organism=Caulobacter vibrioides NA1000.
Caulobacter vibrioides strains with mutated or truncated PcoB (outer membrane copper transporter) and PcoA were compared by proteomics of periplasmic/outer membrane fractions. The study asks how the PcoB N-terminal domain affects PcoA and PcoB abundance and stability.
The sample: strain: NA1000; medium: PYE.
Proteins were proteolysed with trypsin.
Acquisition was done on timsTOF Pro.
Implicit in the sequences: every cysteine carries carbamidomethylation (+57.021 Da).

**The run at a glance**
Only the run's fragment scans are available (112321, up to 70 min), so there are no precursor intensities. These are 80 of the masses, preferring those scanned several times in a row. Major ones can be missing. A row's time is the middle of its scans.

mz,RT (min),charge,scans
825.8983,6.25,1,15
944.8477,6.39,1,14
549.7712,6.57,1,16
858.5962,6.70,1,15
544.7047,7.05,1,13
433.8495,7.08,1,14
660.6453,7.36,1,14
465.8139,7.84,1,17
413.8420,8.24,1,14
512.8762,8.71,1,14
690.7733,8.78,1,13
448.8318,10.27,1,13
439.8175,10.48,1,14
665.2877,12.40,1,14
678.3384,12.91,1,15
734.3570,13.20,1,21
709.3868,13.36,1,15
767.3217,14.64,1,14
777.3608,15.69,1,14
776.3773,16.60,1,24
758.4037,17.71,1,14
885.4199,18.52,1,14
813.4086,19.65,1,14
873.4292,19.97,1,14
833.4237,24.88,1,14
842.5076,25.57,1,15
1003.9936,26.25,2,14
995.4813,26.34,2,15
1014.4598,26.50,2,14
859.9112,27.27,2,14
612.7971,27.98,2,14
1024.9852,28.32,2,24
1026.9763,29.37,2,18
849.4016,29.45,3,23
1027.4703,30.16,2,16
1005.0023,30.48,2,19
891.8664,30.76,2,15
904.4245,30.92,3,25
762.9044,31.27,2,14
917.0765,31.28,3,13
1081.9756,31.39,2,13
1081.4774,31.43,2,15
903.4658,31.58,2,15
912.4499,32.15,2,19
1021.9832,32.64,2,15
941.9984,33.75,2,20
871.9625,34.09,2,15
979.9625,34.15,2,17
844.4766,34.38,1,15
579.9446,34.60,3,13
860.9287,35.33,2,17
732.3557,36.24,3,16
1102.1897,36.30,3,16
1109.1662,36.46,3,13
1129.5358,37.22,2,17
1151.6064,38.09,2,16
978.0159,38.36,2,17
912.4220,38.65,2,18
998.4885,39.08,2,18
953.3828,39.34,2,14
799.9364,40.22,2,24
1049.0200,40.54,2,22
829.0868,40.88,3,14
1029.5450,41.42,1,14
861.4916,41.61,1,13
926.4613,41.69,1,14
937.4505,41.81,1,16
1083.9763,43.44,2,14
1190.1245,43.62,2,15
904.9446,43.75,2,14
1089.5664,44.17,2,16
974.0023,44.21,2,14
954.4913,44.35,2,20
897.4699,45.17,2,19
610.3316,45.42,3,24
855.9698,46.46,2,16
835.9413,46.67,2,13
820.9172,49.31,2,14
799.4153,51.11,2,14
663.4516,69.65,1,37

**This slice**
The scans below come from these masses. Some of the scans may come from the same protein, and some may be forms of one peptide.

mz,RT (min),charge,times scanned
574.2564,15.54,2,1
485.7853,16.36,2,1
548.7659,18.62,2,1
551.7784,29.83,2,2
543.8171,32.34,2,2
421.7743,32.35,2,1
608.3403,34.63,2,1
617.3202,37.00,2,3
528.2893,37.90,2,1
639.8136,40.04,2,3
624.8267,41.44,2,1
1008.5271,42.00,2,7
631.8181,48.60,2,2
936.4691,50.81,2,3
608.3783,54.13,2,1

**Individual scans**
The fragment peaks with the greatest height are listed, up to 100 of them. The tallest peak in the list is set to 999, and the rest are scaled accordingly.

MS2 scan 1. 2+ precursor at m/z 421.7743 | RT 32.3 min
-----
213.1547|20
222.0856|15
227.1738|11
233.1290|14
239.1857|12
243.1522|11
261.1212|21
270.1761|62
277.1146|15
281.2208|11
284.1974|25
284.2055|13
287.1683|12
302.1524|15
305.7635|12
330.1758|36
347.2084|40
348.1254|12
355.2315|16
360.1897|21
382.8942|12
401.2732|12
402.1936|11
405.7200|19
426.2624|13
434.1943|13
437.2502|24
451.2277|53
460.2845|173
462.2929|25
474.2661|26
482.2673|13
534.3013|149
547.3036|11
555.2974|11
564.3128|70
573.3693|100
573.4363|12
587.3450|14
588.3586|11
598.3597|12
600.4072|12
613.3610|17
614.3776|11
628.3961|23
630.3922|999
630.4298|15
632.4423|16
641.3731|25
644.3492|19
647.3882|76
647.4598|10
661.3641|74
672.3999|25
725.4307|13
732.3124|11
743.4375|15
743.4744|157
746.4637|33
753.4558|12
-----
Interpreted peaks:
m/z 347.2084: y3 +ATR
m/z 460.2845: y4 +I
m/z 573.3693: y5 +L
m/z 630.3922: y6 +G
m/z 743.4744: y7 +L
m/z 270.1761: b3 +VLG
m/z 330.1758: y3-NH3
m/z 613.3610: y6-NH3
m/z 227.1738: internal LI
m/z 284.1974: internal LGL
m/z 355.2315: internal GLIA
Interpretation: VLGLIATR, 0.99

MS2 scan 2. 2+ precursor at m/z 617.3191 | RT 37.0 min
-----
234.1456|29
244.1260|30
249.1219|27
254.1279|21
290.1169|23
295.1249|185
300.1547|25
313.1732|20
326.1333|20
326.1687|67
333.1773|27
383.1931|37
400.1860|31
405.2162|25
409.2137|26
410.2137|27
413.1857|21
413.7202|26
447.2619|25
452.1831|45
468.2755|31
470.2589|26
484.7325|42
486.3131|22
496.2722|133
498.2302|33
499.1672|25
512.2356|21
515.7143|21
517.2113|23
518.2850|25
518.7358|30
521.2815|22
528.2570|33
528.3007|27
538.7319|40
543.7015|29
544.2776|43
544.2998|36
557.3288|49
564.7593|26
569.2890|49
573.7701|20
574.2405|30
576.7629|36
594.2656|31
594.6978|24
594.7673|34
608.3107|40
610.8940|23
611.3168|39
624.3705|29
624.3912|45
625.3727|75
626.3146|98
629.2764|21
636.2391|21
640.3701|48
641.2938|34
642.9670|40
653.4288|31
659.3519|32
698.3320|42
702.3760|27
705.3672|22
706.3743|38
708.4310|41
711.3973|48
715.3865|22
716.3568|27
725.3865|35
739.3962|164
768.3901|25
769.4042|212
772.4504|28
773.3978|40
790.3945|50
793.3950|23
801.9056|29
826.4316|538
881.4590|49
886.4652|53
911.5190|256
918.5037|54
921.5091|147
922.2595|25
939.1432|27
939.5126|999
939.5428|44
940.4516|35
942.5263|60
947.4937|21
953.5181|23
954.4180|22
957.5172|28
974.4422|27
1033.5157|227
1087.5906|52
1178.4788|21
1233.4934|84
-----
Interpreted peaks:
m/z 295.1249: y2 +FE
m/z 594.2656: y5 +EGI
m/z 790.3945: y7 +PV
m/z 918.5037: y8 +K
m/z 1033.5157: y9 +D
m/z 640.3701: b6
m/z 769.4042: b7 +E
m/z 826.4316: b8 +G
m/z 413.7202: b8++
m/z 939.5126: b9 +I
m/z 470.2589: b9++
m/z 921.5091: b9-H2O
m/z 911.5190: a9
m/z 608.3107: precursor-H2O++
m/z 244.1260: internal DK
m/z 300.1547: internal EGI
m/z 326.1687: internal PVE
m/z 383.1931: internal PVEG
m/z 496.2722: internal PVEGI
Interpretation: SLDKPVEGIFE, 0.99

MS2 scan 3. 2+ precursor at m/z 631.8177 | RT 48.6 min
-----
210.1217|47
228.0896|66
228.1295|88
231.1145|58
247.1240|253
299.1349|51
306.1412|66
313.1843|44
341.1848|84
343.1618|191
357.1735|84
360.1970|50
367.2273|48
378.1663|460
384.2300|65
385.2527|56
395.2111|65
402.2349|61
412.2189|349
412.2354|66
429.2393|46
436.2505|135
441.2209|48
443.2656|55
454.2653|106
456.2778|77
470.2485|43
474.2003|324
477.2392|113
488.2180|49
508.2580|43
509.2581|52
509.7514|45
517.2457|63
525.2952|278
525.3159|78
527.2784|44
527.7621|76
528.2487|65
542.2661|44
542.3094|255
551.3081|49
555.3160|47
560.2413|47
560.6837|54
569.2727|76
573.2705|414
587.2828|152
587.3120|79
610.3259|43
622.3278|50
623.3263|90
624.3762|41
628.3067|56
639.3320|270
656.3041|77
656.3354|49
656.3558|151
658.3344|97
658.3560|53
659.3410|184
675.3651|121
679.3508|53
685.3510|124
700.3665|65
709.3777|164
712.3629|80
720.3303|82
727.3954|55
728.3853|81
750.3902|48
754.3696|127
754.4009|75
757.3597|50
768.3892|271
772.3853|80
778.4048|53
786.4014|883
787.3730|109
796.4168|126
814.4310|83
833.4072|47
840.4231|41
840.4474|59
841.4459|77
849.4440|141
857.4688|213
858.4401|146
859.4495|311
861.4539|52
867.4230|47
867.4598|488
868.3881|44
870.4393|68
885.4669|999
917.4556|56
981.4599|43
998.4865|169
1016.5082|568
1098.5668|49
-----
Interpreted peaks:
m/z 247.1240: y2 +VE
m/z 378.1663: y3 +M
m/z 477.2392: y4 +V
m/z 720.3303: y6 +DQ
m/z 833.4072: y7 +L
m/z 658.3344: b7
m/z 786.4014: b8 +Q
m/z 885.4669: b9 +V
m/z 1016.5082: b10 +M
m/z 587.2828: y5-H2O
m/z 299.1349: b4-H2O
m/z 412.2189: b5-H2O
m/z 525.2952: b6-H2O
m/z 768.3892: b8-H2O
m/z 867.4598: b9-H2O
m/z 998.4865: b10-H2O
m/z 1098.5668: b11-NH3
m/z 857.4688: a9
m/z 231.1145: internal VM
m/z 343.1618: internal DQV
m/z 474.2003: internal DQVM
Interpretation: ASASLLDQVMVE, 0.99

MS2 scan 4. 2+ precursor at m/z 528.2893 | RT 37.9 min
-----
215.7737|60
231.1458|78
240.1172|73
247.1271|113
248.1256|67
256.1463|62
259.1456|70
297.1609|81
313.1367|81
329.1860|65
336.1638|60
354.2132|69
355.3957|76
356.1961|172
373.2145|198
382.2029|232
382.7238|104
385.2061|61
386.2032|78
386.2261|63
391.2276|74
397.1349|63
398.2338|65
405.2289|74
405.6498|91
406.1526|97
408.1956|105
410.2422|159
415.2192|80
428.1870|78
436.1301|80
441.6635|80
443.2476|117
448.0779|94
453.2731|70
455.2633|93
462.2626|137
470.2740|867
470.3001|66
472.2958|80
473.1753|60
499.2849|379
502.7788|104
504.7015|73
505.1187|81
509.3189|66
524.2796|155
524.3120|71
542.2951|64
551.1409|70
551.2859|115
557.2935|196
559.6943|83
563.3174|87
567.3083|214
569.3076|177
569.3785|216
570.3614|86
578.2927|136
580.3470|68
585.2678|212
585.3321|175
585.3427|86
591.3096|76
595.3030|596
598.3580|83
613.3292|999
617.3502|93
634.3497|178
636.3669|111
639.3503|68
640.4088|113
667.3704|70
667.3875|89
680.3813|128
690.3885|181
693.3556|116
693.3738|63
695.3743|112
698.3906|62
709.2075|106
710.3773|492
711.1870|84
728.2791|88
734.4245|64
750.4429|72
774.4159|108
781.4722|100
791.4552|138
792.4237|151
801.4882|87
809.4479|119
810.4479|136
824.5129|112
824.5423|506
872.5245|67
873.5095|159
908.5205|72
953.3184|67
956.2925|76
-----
Interpreted peaks:
m/z 247.1271: y2 +VE
m/z 443.2476: y4 +PV
m/z 557.2935: y5 +N
m/z 329.1860: b4
m/z 386.2032: b5 +G
m/z 499.2849: b6 +L
m/z 613.3292: b7 +N
m/z 710.3773: b8 +P
m/z 809.4479: b9 +V
m/z 908.5205: b10 +V
m/z 693.3556: b8-NH3
m/z 791.4552: b9-H2O
m/z 792.4237: b9-NH3
m/z 585.3321: a7
Interpretation: ASGLGLNPVVE, 0.99

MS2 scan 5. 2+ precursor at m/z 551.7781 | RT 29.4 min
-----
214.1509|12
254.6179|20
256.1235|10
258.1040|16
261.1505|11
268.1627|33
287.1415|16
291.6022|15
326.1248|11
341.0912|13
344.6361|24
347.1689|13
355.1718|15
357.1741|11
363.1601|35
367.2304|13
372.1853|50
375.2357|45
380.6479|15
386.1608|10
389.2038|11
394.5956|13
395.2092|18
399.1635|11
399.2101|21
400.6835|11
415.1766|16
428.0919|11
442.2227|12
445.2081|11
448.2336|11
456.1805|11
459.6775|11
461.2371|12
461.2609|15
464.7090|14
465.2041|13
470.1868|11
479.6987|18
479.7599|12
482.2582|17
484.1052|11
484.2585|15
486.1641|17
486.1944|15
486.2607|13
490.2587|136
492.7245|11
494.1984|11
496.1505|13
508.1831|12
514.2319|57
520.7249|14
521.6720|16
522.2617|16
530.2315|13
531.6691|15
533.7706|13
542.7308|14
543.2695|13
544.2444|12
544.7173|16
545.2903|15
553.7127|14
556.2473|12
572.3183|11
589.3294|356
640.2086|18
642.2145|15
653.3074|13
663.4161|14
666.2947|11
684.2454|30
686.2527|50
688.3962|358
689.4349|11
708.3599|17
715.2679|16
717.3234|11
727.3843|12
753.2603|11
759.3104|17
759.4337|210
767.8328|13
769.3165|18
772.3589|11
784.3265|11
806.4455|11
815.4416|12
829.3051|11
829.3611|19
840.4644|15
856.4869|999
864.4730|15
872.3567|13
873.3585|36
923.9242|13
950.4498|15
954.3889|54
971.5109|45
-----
Interpreted peaks:
m/z 375.2357: y3 +LSR
m/z 490.2587: y4 +D
m/z 589.3294: y5 +V
m/z 688.3962: y6 +V
m/z 759.4337: y7 +A
m/z 856.4869: y8 +P
m/z 971.5109: y9 +D
m/z 486.2607: y9++
m/z 514.2319: b5
m/z 543.2695: precursor-NH3++
m/z 268.1627: internal PAV
m/z 367.2304: internal PAVV
m/z 482.2582: internal PAVVD
Interpretation: MDPAVVDLSR, 0.99

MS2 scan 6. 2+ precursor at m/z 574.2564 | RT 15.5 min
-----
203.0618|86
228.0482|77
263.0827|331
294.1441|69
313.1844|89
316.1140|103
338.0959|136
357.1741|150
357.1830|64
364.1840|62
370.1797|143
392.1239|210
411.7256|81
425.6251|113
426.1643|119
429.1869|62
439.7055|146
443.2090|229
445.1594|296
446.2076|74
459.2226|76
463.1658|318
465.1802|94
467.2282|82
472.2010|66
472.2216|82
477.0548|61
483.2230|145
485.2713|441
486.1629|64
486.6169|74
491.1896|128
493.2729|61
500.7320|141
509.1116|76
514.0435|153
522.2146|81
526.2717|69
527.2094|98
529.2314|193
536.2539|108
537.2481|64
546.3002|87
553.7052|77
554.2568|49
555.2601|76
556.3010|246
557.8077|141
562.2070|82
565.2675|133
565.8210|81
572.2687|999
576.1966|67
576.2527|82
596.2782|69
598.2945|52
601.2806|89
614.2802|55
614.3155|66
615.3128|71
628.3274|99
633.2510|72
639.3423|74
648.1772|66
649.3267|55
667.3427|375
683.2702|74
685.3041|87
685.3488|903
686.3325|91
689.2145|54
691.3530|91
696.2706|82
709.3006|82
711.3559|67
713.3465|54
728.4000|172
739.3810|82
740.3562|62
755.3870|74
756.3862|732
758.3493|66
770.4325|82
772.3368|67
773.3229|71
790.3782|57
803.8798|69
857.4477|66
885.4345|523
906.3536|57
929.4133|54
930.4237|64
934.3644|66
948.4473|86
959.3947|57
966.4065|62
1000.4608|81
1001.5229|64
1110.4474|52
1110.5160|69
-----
Interpreted peaks:
m/z 263.0827: y2 +DE
m/z 392.1239: y3 +E
m/z 463.1658: y4 +A
m/z 576.2527: y5 +I
m/z 572.2687: b6
m/z 685.3488: b7 +I
m/z 756.3862: b8 +A
m/z 885.4345: b9 +E
m/z 1000.4608: b10 +D
m/z 500.7320: b10++
m/z 445.1594: y4-H2O
m/z 929.4133: y9-H2O
m/z 483.2230: b5-H2O
m/z 554.2568: b6-H2O
m/z 667.3427: b7-H2O
m/z 370.1797: b8-NH3++
m/z 313.1844: internal GAIA
m/z 316.1140: internal AED
m/z 357.1741: internal DGAI
Interpretation: AEKDGAIAEDE, 0.98

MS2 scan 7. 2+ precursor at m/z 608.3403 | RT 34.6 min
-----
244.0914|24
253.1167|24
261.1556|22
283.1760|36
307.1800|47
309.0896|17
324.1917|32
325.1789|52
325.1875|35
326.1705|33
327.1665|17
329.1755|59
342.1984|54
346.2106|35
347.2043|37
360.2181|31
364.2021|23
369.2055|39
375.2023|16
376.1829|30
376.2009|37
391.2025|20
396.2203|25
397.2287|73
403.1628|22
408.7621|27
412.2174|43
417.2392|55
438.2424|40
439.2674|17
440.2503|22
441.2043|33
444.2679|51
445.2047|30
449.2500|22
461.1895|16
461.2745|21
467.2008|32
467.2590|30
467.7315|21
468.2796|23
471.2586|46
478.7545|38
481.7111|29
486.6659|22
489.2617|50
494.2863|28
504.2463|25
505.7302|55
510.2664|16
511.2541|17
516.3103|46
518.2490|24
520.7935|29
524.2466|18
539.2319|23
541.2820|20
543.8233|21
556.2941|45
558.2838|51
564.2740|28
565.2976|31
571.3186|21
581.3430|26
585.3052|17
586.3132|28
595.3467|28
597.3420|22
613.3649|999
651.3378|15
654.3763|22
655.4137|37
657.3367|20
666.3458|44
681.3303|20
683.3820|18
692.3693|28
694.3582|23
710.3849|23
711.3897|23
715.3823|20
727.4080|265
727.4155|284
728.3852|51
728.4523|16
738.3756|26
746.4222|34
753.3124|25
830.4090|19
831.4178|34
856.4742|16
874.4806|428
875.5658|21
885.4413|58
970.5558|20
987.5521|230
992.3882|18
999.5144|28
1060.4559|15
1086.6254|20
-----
Interpreted peaks:
m/z 346.2106: y3 +QAK
m/z 417.2392: y4 +A
m/z 516.3103: y5 +V
m/z 613.3649: y6 +P
m/z 727.4080: y7 +N
m/z 364.2021: y7++
m/z 874.4806: y8 +F
m/z 987.5521: y9 +L
m/z 494.2863: y9++
m/z 1086.6254: y10 +V
m/z 543.8233: y10++
m/z 342.1984: b3 +EVL
m/z 489.2617: b4 +F
m/z 329.1755: y3-NH3
m/z 710.3849: y7-NH3
m/z 324.1917: b3-H2O
m/z 471.2586: b4-H2O
m/z 585.3052: b5-H2O
m/z 461.2745: a4
m/z 375.2023: internal LFN
m/z 396.2203: internal PVAQ
m/z 467.2590: internal PVAQA
Interpretation: EVLFNPVAQAK, 0.99

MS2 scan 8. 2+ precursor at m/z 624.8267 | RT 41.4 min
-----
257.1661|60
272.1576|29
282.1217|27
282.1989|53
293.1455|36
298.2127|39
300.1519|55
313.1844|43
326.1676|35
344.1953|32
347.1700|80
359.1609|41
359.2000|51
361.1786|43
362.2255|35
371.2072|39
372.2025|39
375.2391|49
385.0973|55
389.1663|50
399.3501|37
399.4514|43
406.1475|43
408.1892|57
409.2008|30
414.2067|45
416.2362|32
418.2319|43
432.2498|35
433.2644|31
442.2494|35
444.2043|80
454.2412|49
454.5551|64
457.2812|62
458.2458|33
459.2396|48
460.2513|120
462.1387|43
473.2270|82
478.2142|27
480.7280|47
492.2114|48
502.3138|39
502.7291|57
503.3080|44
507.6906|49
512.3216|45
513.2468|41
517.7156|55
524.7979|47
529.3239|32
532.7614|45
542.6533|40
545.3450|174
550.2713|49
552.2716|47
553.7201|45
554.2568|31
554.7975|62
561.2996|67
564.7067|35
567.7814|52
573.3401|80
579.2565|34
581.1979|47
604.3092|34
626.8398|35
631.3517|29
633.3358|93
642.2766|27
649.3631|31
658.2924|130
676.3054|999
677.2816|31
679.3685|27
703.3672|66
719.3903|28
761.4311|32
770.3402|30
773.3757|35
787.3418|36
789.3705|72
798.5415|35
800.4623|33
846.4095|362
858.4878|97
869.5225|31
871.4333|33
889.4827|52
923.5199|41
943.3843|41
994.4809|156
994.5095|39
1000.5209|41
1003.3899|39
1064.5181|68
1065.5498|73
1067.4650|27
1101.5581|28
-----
Interpreted peaks:
m/z 361.1786: y3 +ADR
m/z 579.2565: y5 +SM
m/z 676.3054: y6 +P
m/z 846.4095: y8 +GI
m/z 1064.5181: y10 +AF
m/z 532.7614: y10++
m/z 460.2513: b5
m/z 573.3401: b6 +I
m/z 658.2924: y6-H2O
m/z 442.2494: b5-H2O
m/z 545.3450: a6
m/z 347.1700: internal AAFG
Interpretation: LAAFGIPSMADR, 0.98

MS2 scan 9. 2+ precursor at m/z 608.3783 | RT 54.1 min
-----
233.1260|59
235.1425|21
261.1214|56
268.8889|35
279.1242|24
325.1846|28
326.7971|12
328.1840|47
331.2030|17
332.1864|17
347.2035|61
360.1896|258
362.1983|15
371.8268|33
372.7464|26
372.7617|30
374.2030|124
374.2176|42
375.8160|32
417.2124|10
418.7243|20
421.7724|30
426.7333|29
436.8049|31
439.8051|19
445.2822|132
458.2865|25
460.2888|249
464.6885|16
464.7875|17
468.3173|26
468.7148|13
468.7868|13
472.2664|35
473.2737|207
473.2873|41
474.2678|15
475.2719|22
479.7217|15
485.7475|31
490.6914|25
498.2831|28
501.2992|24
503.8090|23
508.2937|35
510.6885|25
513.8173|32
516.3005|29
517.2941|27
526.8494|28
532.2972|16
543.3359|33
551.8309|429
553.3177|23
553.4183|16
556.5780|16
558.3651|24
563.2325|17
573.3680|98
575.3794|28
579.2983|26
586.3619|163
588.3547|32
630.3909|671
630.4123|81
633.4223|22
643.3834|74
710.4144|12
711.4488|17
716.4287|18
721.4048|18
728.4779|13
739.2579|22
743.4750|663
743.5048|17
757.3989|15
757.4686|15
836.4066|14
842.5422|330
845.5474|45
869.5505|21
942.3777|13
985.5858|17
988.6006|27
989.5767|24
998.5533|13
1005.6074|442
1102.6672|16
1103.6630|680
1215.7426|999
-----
Against scan 1, this peptide measures about 373.21 Da heavier. The peaks in common include scan 1's y3, y4, y5, y6 and y7. Moved by the same mass: scan 1's b3 to 643.3834 (b6 here).
Interpreted peaks:
m/z 347.2035: y3 +ATR
m/z 460.2888: y4 +I
m/z 573.3680: y5 +L
m/z 630.3909: y6 +G
m/z 743.4750: y7 +L
m/z 842.5422: y8 +V
m/z 421.7724: y8++
m/z 1005.6074: y9 +Y
m/z 1102.6672: y10 +P
m/z 551.8309: y10++
m/z 374.2030: b3 +IPY
m/z 473.2737: b4 +V
m/z 586.3619: b5 +L
m/z 643.3834: b6 +G
m/z 869.5505: b8 +LI
m/z 988.6006: y9-NH3
m/z 445.2822: a4
m/z 558.3651: a5
m/z 1215.7426: precursor
m/z 233.1260: internal PY-CO
m/z 261.1214: internal PY
m/z 360.1896: internal PYV
Interpretation: IPYVLGLIATR, 0.99

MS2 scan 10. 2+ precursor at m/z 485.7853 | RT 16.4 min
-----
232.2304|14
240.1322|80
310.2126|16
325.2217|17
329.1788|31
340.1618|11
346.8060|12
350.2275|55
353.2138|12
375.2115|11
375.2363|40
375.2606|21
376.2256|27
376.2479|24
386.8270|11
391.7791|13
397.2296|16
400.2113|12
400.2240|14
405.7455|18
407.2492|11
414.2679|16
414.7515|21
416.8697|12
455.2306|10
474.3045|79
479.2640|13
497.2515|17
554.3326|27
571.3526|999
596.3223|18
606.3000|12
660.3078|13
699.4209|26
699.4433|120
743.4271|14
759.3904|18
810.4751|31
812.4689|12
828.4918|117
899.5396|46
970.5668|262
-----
Interpreted peaks:
m/z 375.2363: y3 +LSR
m/z 474.3045: y4 +V
m/z 571.3526: y5 +P
m/z 699.4433: y6 +K
m/z 350.2275: y6++
m/z 828.4918: y7 +E
m/z 414.7515: y7++
m/z 899.5396: y8 +A
m/z 400.2240: b4
m/z 554.3326: y5-NH3
m/z 810.4751: y7-H2O
m/z 405.7455: y7-H2O++
m/z 479.2640: b5-H2O
m/z 240.1322: b5-H2O++
m/z 970.5668: precursor
m/z 310.2126: internal PVL
m/z 325.2217: internal KPV
Interpretation: AAEKPVLSR, 0.99

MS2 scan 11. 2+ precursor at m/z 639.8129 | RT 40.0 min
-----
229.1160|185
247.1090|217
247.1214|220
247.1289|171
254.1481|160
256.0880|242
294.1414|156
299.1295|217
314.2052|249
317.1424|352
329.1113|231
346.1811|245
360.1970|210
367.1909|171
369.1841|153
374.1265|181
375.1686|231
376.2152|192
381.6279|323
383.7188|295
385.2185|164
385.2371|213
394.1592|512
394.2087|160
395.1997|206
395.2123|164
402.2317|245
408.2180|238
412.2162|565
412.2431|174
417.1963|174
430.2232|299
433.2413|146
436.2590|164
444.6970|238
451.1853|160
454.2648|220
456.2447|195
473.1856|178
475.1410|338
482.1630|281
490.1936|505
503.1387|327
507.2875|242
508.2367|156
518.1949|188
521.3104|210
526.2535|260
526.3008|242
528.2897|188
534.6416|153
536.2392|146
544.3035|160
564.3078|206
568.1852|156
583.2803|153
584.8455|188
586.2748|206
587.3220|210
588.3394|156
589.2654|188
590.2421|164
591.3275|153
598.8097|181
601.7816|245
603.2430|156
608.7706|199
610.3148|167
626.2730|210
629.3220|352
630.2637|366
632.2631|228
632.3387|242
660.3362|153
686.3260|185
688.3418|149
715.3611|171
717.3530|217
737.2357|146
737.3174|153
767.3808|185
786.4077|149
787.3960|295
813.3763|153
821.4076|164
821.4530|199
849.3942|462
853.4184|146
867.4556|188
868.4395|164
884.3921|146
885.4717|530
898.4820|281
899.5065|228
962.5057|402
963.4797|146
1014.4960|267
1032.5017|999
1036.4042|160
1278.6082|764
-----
Compared with scan 3, the neutral mass is about 15.99 Da heavier. The peaks in common include that scan's b8, b9 and y2. Shifted by that mass: that scan's b10 to 1032.5017, y3 to 394.1592, y7 to 849.3942.
Interpreted peaks:
m/z 247.1289: y2 +VE
m/z 394.1592: y3 +M(ox)
m/z 849.3942: y7
m/z 317.1424: b4
m/z 430.2232: b5 +L
m/z 786.4077: b8 +LDQ
m/z 885.4717: b9 +V
m/z 1032.5017: b10 +M(ox)
m/z 229.1160: y2-H2O
m/z 898.4820: y8-CH4SO
m/z 299.1295: b4-H2O
m/z 412.2162: b5-H2O
m/z 867.4556: b9-H2O
m/z 868.4395: b9-NH3
m/z 1014.4960: b10-H2O
m/z 402.2317: a5
m/z 314.2052: internal SLL
m/z 375.1686: internal QVM(ox)
m/z 456.2447: internal LDQV
m/z 490.1936: internal DQVM(ox)
Interpretation: ASASLLDQVM(ox)VE, 0.50

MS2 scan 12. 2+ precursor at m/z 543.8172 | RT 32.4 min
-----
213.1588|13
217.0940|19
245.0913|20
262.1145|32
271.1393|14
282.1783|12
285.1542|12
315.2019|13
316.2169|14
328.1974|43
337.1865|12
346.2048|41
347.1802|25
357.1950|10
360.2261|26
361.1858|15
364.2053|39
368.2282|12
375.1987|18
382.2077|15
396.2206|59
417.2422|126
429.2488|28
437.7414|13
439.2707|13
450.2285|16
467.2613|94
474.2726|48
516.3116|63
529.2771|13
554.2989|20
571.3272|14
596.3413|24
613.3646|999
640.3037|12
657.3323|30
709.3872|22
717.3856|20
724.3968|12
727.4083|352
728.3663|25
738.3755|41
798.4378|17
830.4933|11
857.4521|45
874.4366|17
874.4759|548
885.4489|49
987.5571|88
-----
Relative to scan 7, the neutral mass is about 129.05 Da lighter. Shared peaks include scan 7's y3, y4, y5, y6, y7, y7++, y8 and y9. Moved by the same mass: that scan's b3 to 213.1588 (b2 here).
Interpreted peaks:
m/z 346.2048: y3 +QAK
m/z 417.2422: y4 +A
m/z 516.3116: y5 +V
m/z 613.3646: y6 +P
m/z 727.4083: y7 +N
m/z 364.2053: y7++
m/z 874.4759: y8 +F
m/z 437.7414: y8++
m/z 987.5571: y9 +L
m/z 213.1588: b2 +VL
m/z 360.2261: b3 +F
m/z 474.2726: b4 +N
m/z 571.3272: b5 +P
m/z 328.1974: y3-H2O
m/z 596.3413: y6-NH3
m/z 857.4521: y8-NH3
m/z 554.2989: b5-NH3
m/z 724.3968: b7-NH3
m/z 271.1393: internal AQA
m/z 375.1987: internal LFN
m/z 382.2077: internal NPVA
m/z 396.2206: internal PVAQ
m/z 467.2613: internal PVAQA
Interpretation: VLFNPVAQAK, 0.99

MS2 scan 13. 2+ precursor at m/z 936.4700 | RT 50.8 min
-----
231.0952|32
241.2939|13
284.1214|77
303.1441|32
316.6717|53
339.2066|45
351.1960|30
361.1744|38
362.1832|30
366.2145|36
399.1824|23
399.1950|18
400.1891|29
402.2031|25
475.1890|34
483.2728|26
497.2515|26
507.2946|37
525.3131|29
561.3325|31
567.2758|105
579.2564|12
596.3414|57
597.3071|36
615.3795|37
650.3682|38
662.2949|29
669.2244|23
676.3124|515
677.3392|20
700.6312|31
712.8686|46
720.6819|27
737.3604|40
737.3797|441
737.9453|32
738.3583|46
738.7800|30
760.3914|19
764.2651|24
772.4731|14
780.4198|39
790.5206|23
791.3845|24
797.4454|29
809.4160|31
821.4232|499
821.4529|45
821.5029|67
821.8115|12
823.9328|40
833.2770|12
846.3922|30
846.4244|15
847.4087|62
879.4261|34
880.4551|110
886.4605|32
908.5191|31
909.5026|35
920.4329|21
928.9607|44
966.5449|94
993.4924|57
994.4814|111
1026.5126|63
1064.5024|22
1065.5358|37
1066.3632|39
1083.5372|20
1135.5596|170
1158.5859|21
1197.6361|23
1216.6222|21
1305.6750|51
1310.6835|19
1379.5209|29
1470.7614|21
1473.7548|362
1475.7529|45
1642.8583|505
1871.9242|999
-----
Relative to scan 8, this peptide measures about 623.29 Da heavier. Recurring here: that scan's y5, y6, y8 and y10. Moved by the same mass: scan 8's b5 to 1083.5372 (b12 here).
Interpreted peaks:
m/z 579.2564: y5
m/z 676.3124: y6 +P
m/z 846.4244: y8 +GI
m/z 993.4924: y9 +F
m/z 497.2515: y9++
m/z 1064.5024: y10 +A
m/z 1135.5596: y11 +A
m/z 1305.6750: y13 +GL
m/z 1473.7548: y15 +PA
m/z 821.4232: y17++ +PA
m/z 231.0952: b2 +TE
m/z 399.1824: b4 +PA
m/z 567.2758: b6 +PA
m/z 737.3797: b8 +GL
m/z 1026.5126: b11 +AAF
m/z 1083.5372: b12 +G
m/z 475.1890: y4-NH3
m/z 1065.5358: b12-H2O
m/z 1871.9242: precursor
m/z 507.2946: internal PAPAGL
Interpretation: TEPAPAGLAAFGIPSMADR, 0.99

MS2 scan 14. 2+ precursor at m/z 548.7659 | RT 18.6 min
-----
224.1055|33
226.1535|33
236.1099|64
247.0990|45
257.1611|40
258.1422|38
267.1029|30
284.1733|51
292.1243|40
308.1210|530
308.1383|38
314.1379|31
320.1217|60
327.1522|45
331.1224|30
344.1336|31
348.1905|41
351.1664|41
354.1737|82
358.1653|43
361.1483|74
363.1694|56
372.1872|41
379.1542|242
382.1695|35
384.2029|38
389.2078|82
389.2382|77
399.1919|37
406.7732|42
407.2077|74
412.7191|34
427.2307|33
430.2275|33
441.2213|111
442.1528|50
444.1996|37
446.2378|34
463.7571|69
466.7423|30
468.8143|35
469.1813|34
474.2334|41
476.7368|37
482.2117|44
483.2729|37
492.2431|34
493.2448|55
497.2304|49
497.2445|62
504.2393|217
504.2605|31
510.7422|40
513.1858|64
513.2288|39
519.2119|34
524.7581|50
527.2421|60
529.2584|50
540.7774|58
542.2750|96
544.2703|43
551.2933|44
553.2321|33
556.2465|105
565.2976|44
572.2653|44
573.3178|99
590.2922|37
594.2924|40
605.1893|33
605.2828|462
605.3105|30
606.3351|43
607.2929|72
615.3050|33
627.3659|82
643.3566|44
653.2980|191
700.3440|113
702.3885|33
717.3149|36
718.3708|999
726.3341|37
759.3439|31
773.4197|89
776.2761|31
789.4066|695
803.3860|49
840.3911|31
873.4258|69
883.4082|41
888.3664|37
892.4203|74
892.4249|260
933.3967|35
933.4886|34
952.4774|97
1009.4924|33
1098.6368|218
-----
Interpreted peaks:
m/z 389.2078: y3 +NQK
m/z 504.2393: y4 +D
m/z 605.2828: y5 +T
m/z 718.3708: y6 +L
m/z 789.4066: y7 +A
m/z 952.4774: y8 +Y
m/z 476.7368: y8++
m/z 1009.4924: y9 +G
m/z 308.1210: b3 +SGY
m/z 379.1542: b4 +A
m/z 492.2431: b5 +L
m/z 257.1611: y2-H2O
m/z 258.1422: y2-NH3
m/z 372.1872: y3-NH3
m/z 361.1483: b4-H2O
m/z 474.2334: b5-H2O
m/z 933.3967: b9-NH3
m/z 351.1664: a4
m/z 331.1224: internal TDN
m/z 348.1905: internal YAL
Interpretation: SGYALTDNQK, 0.99

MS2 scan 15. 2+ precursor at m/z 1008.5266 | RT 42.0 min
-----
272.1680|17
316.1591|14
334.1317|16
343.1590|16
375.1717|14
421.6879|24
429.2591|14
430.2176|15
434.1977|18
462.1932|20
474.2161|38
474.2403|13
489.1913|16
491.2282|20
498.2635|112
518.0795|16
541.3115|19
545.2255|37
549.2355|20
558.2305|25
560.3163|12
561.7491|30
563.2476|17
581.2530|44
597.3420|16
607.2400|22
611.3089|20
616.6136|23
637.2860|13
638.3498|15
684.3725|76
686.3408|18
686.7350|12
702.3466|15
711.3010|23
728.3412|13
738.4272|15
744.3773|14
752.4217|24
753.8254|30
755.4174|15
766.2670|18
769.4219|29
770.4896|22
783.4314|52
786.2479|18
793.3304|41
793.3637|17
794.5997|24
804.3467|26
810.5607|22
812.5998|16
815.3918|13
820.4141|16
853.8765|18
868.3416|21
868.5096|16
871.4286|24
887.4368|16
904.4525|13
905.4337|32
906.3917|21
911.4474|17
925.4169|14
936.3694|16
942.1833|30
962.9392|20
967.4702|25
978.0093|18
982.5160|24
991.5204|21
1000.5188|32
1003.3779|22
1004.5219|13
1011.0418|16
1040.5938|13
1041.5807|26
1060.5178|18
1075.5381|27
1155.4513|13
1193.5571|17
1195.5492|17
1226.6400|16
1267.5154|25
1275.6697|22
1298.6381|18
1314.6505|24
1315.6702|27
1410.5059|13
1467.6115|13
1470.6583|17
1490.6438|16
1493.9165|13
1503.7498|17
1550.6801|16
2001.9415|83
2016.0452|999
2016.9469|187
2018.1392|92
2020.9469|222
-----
Interpreted peaks:
m/z 272.1680: y2 +PR
m/z 498.2635: y4 +PE
m/z 597.3420: y5 +V
m/z 684.3725: y6 +S
m/z 783.4314: y7 +V
m/z 581.2530: b6
m/z 905.4337: b9 +PLN
m/z 1075.5381: b11 +AV
m/z 462.1932: b5-H2O
m/z 563.2476: b6-H2O
m/z 887.4368: b9-H2O
m/z 1314.6505: b14-H2O
m/z 1315.6702: b14-NH3
m/z 2016.0452: precursor
Interpretation: AYGSTTPLNAVASVSVPEPR, 0.85

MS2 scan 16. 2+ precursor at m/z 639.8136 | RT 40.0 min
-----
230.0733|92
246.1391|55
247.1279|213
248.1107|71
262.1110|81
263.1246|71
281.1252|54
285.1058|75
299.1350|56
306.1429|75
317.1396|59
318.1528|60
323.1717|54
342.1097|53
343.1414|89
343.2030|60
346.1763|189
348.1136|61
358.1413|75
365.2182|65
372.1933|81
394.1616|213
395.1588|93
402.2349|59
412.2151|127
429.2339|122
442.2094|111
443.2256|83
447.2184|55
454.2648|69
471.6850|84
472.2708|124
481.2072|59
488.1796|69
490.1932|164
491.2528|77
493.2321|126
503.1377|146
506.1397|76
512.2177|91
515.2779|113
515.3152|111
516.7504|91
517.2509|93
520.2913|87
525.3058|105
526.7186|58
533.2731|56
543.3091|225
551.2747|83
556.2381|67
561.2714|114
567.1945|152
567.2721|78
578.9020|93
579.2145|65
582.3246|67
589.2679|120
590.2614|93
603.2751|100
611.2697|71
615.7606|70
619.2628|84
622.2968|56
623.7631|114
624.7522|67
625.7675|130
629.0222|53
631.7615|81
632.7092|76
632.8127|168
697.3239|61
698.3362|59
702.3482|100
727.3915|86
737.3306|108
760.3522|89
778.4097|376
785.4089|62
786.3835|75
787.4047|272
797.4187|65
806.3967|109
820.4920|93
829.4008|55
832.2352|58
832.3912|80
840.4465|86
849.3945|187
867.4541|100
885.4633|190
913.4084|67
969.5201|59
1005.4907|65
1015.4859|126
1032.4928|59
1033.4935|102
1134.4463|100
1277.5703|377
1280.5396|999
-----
Against scan 3, the neutral mass is about 15.99 Da heavier. The peaks in common include scan 3's b8, b9 and y2. Moved by the same mass: scan 3's b10 to 1032.4928, y3 to 394.1616, y4 to 493.2321, y7 to 849.3945.
Interpreted peaks:
m/z 247.1279: y2 +VE
m/z 394.1616: y3 +M(ox)
m/z 493.2321: y4 +V
m/z 849.3945: y7 +LDQ
m/z 317.1396: b4
m/z 543.3091: b6 +LL
m/z 786.3835: b8 +DQ
m/z 885.4633: b9 +V
m/z 1032.4928: b10 +M(ox)
m/z 429.2339: y4-CH4SO
m/z 603.2751: y5-H2O
m/z 299.1350: b4-H2O
m/z 412.2151: b5-H2O
m/z 525.3058: b6-H2O
m/z 867.4541: b9-H2O
m/z 1015.4859: b10-NH3
m/z 515.3152: a6
Interpretation: ASASLLDQVM(ox)VE, 0.99

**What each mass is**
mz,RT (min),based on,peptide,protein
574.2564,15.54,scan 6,AEKDGAIAEDE,frr
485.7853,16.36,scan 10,AAEKPVLSR,frr
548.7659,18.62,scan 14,SGYALTDNQK,cydA
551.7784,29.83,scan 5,MDPAVVDLSR,cydA
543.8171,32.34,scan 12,VLFNPVAQAK,cydA
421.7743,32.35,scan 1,VLGLIATR,cydA
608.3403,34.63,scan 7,EVLFNPVAQAK,cydA
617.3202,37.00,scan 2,SLDKPVEGIFE,cydA
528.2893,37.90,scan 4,ASGLGLNPVVE,frr
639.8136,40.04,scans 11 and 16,ASASLLDQVM(ox)VE,frr
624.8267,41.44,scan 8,LAAFGIPSMADR,cydA
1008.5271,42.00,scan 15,AYGSTTPLNAVASVSVPEPR,frr
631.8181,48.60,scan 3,ASASLLDQVMVE,frr
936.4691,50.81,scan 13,TEPAPAGLAAFGIPSMADR,cydA
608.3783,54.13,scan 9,IPYVLGLIATR,cydA

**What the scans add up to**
- Scans 1, 2, 5, 7, 8, 9, 12, 13 and 14: 9 peptides of Cytochrome bd-type quinol oxidase, subunit 1 cydA (cydA, A0A0H3C6B6). These scans cover residues 1-10, 174-184, 242-251, 263-281 and 289-310 of its 520 residues.
- Scans 3, 4, 6, 10, 15 and 16: 5 peptides of Ribosome-recycling factor (frr, B8GWS0). These scans cover residues 3-11, 35-66, 87-97 and 145-155 of its 188 residues. Scan 11 may belong here too.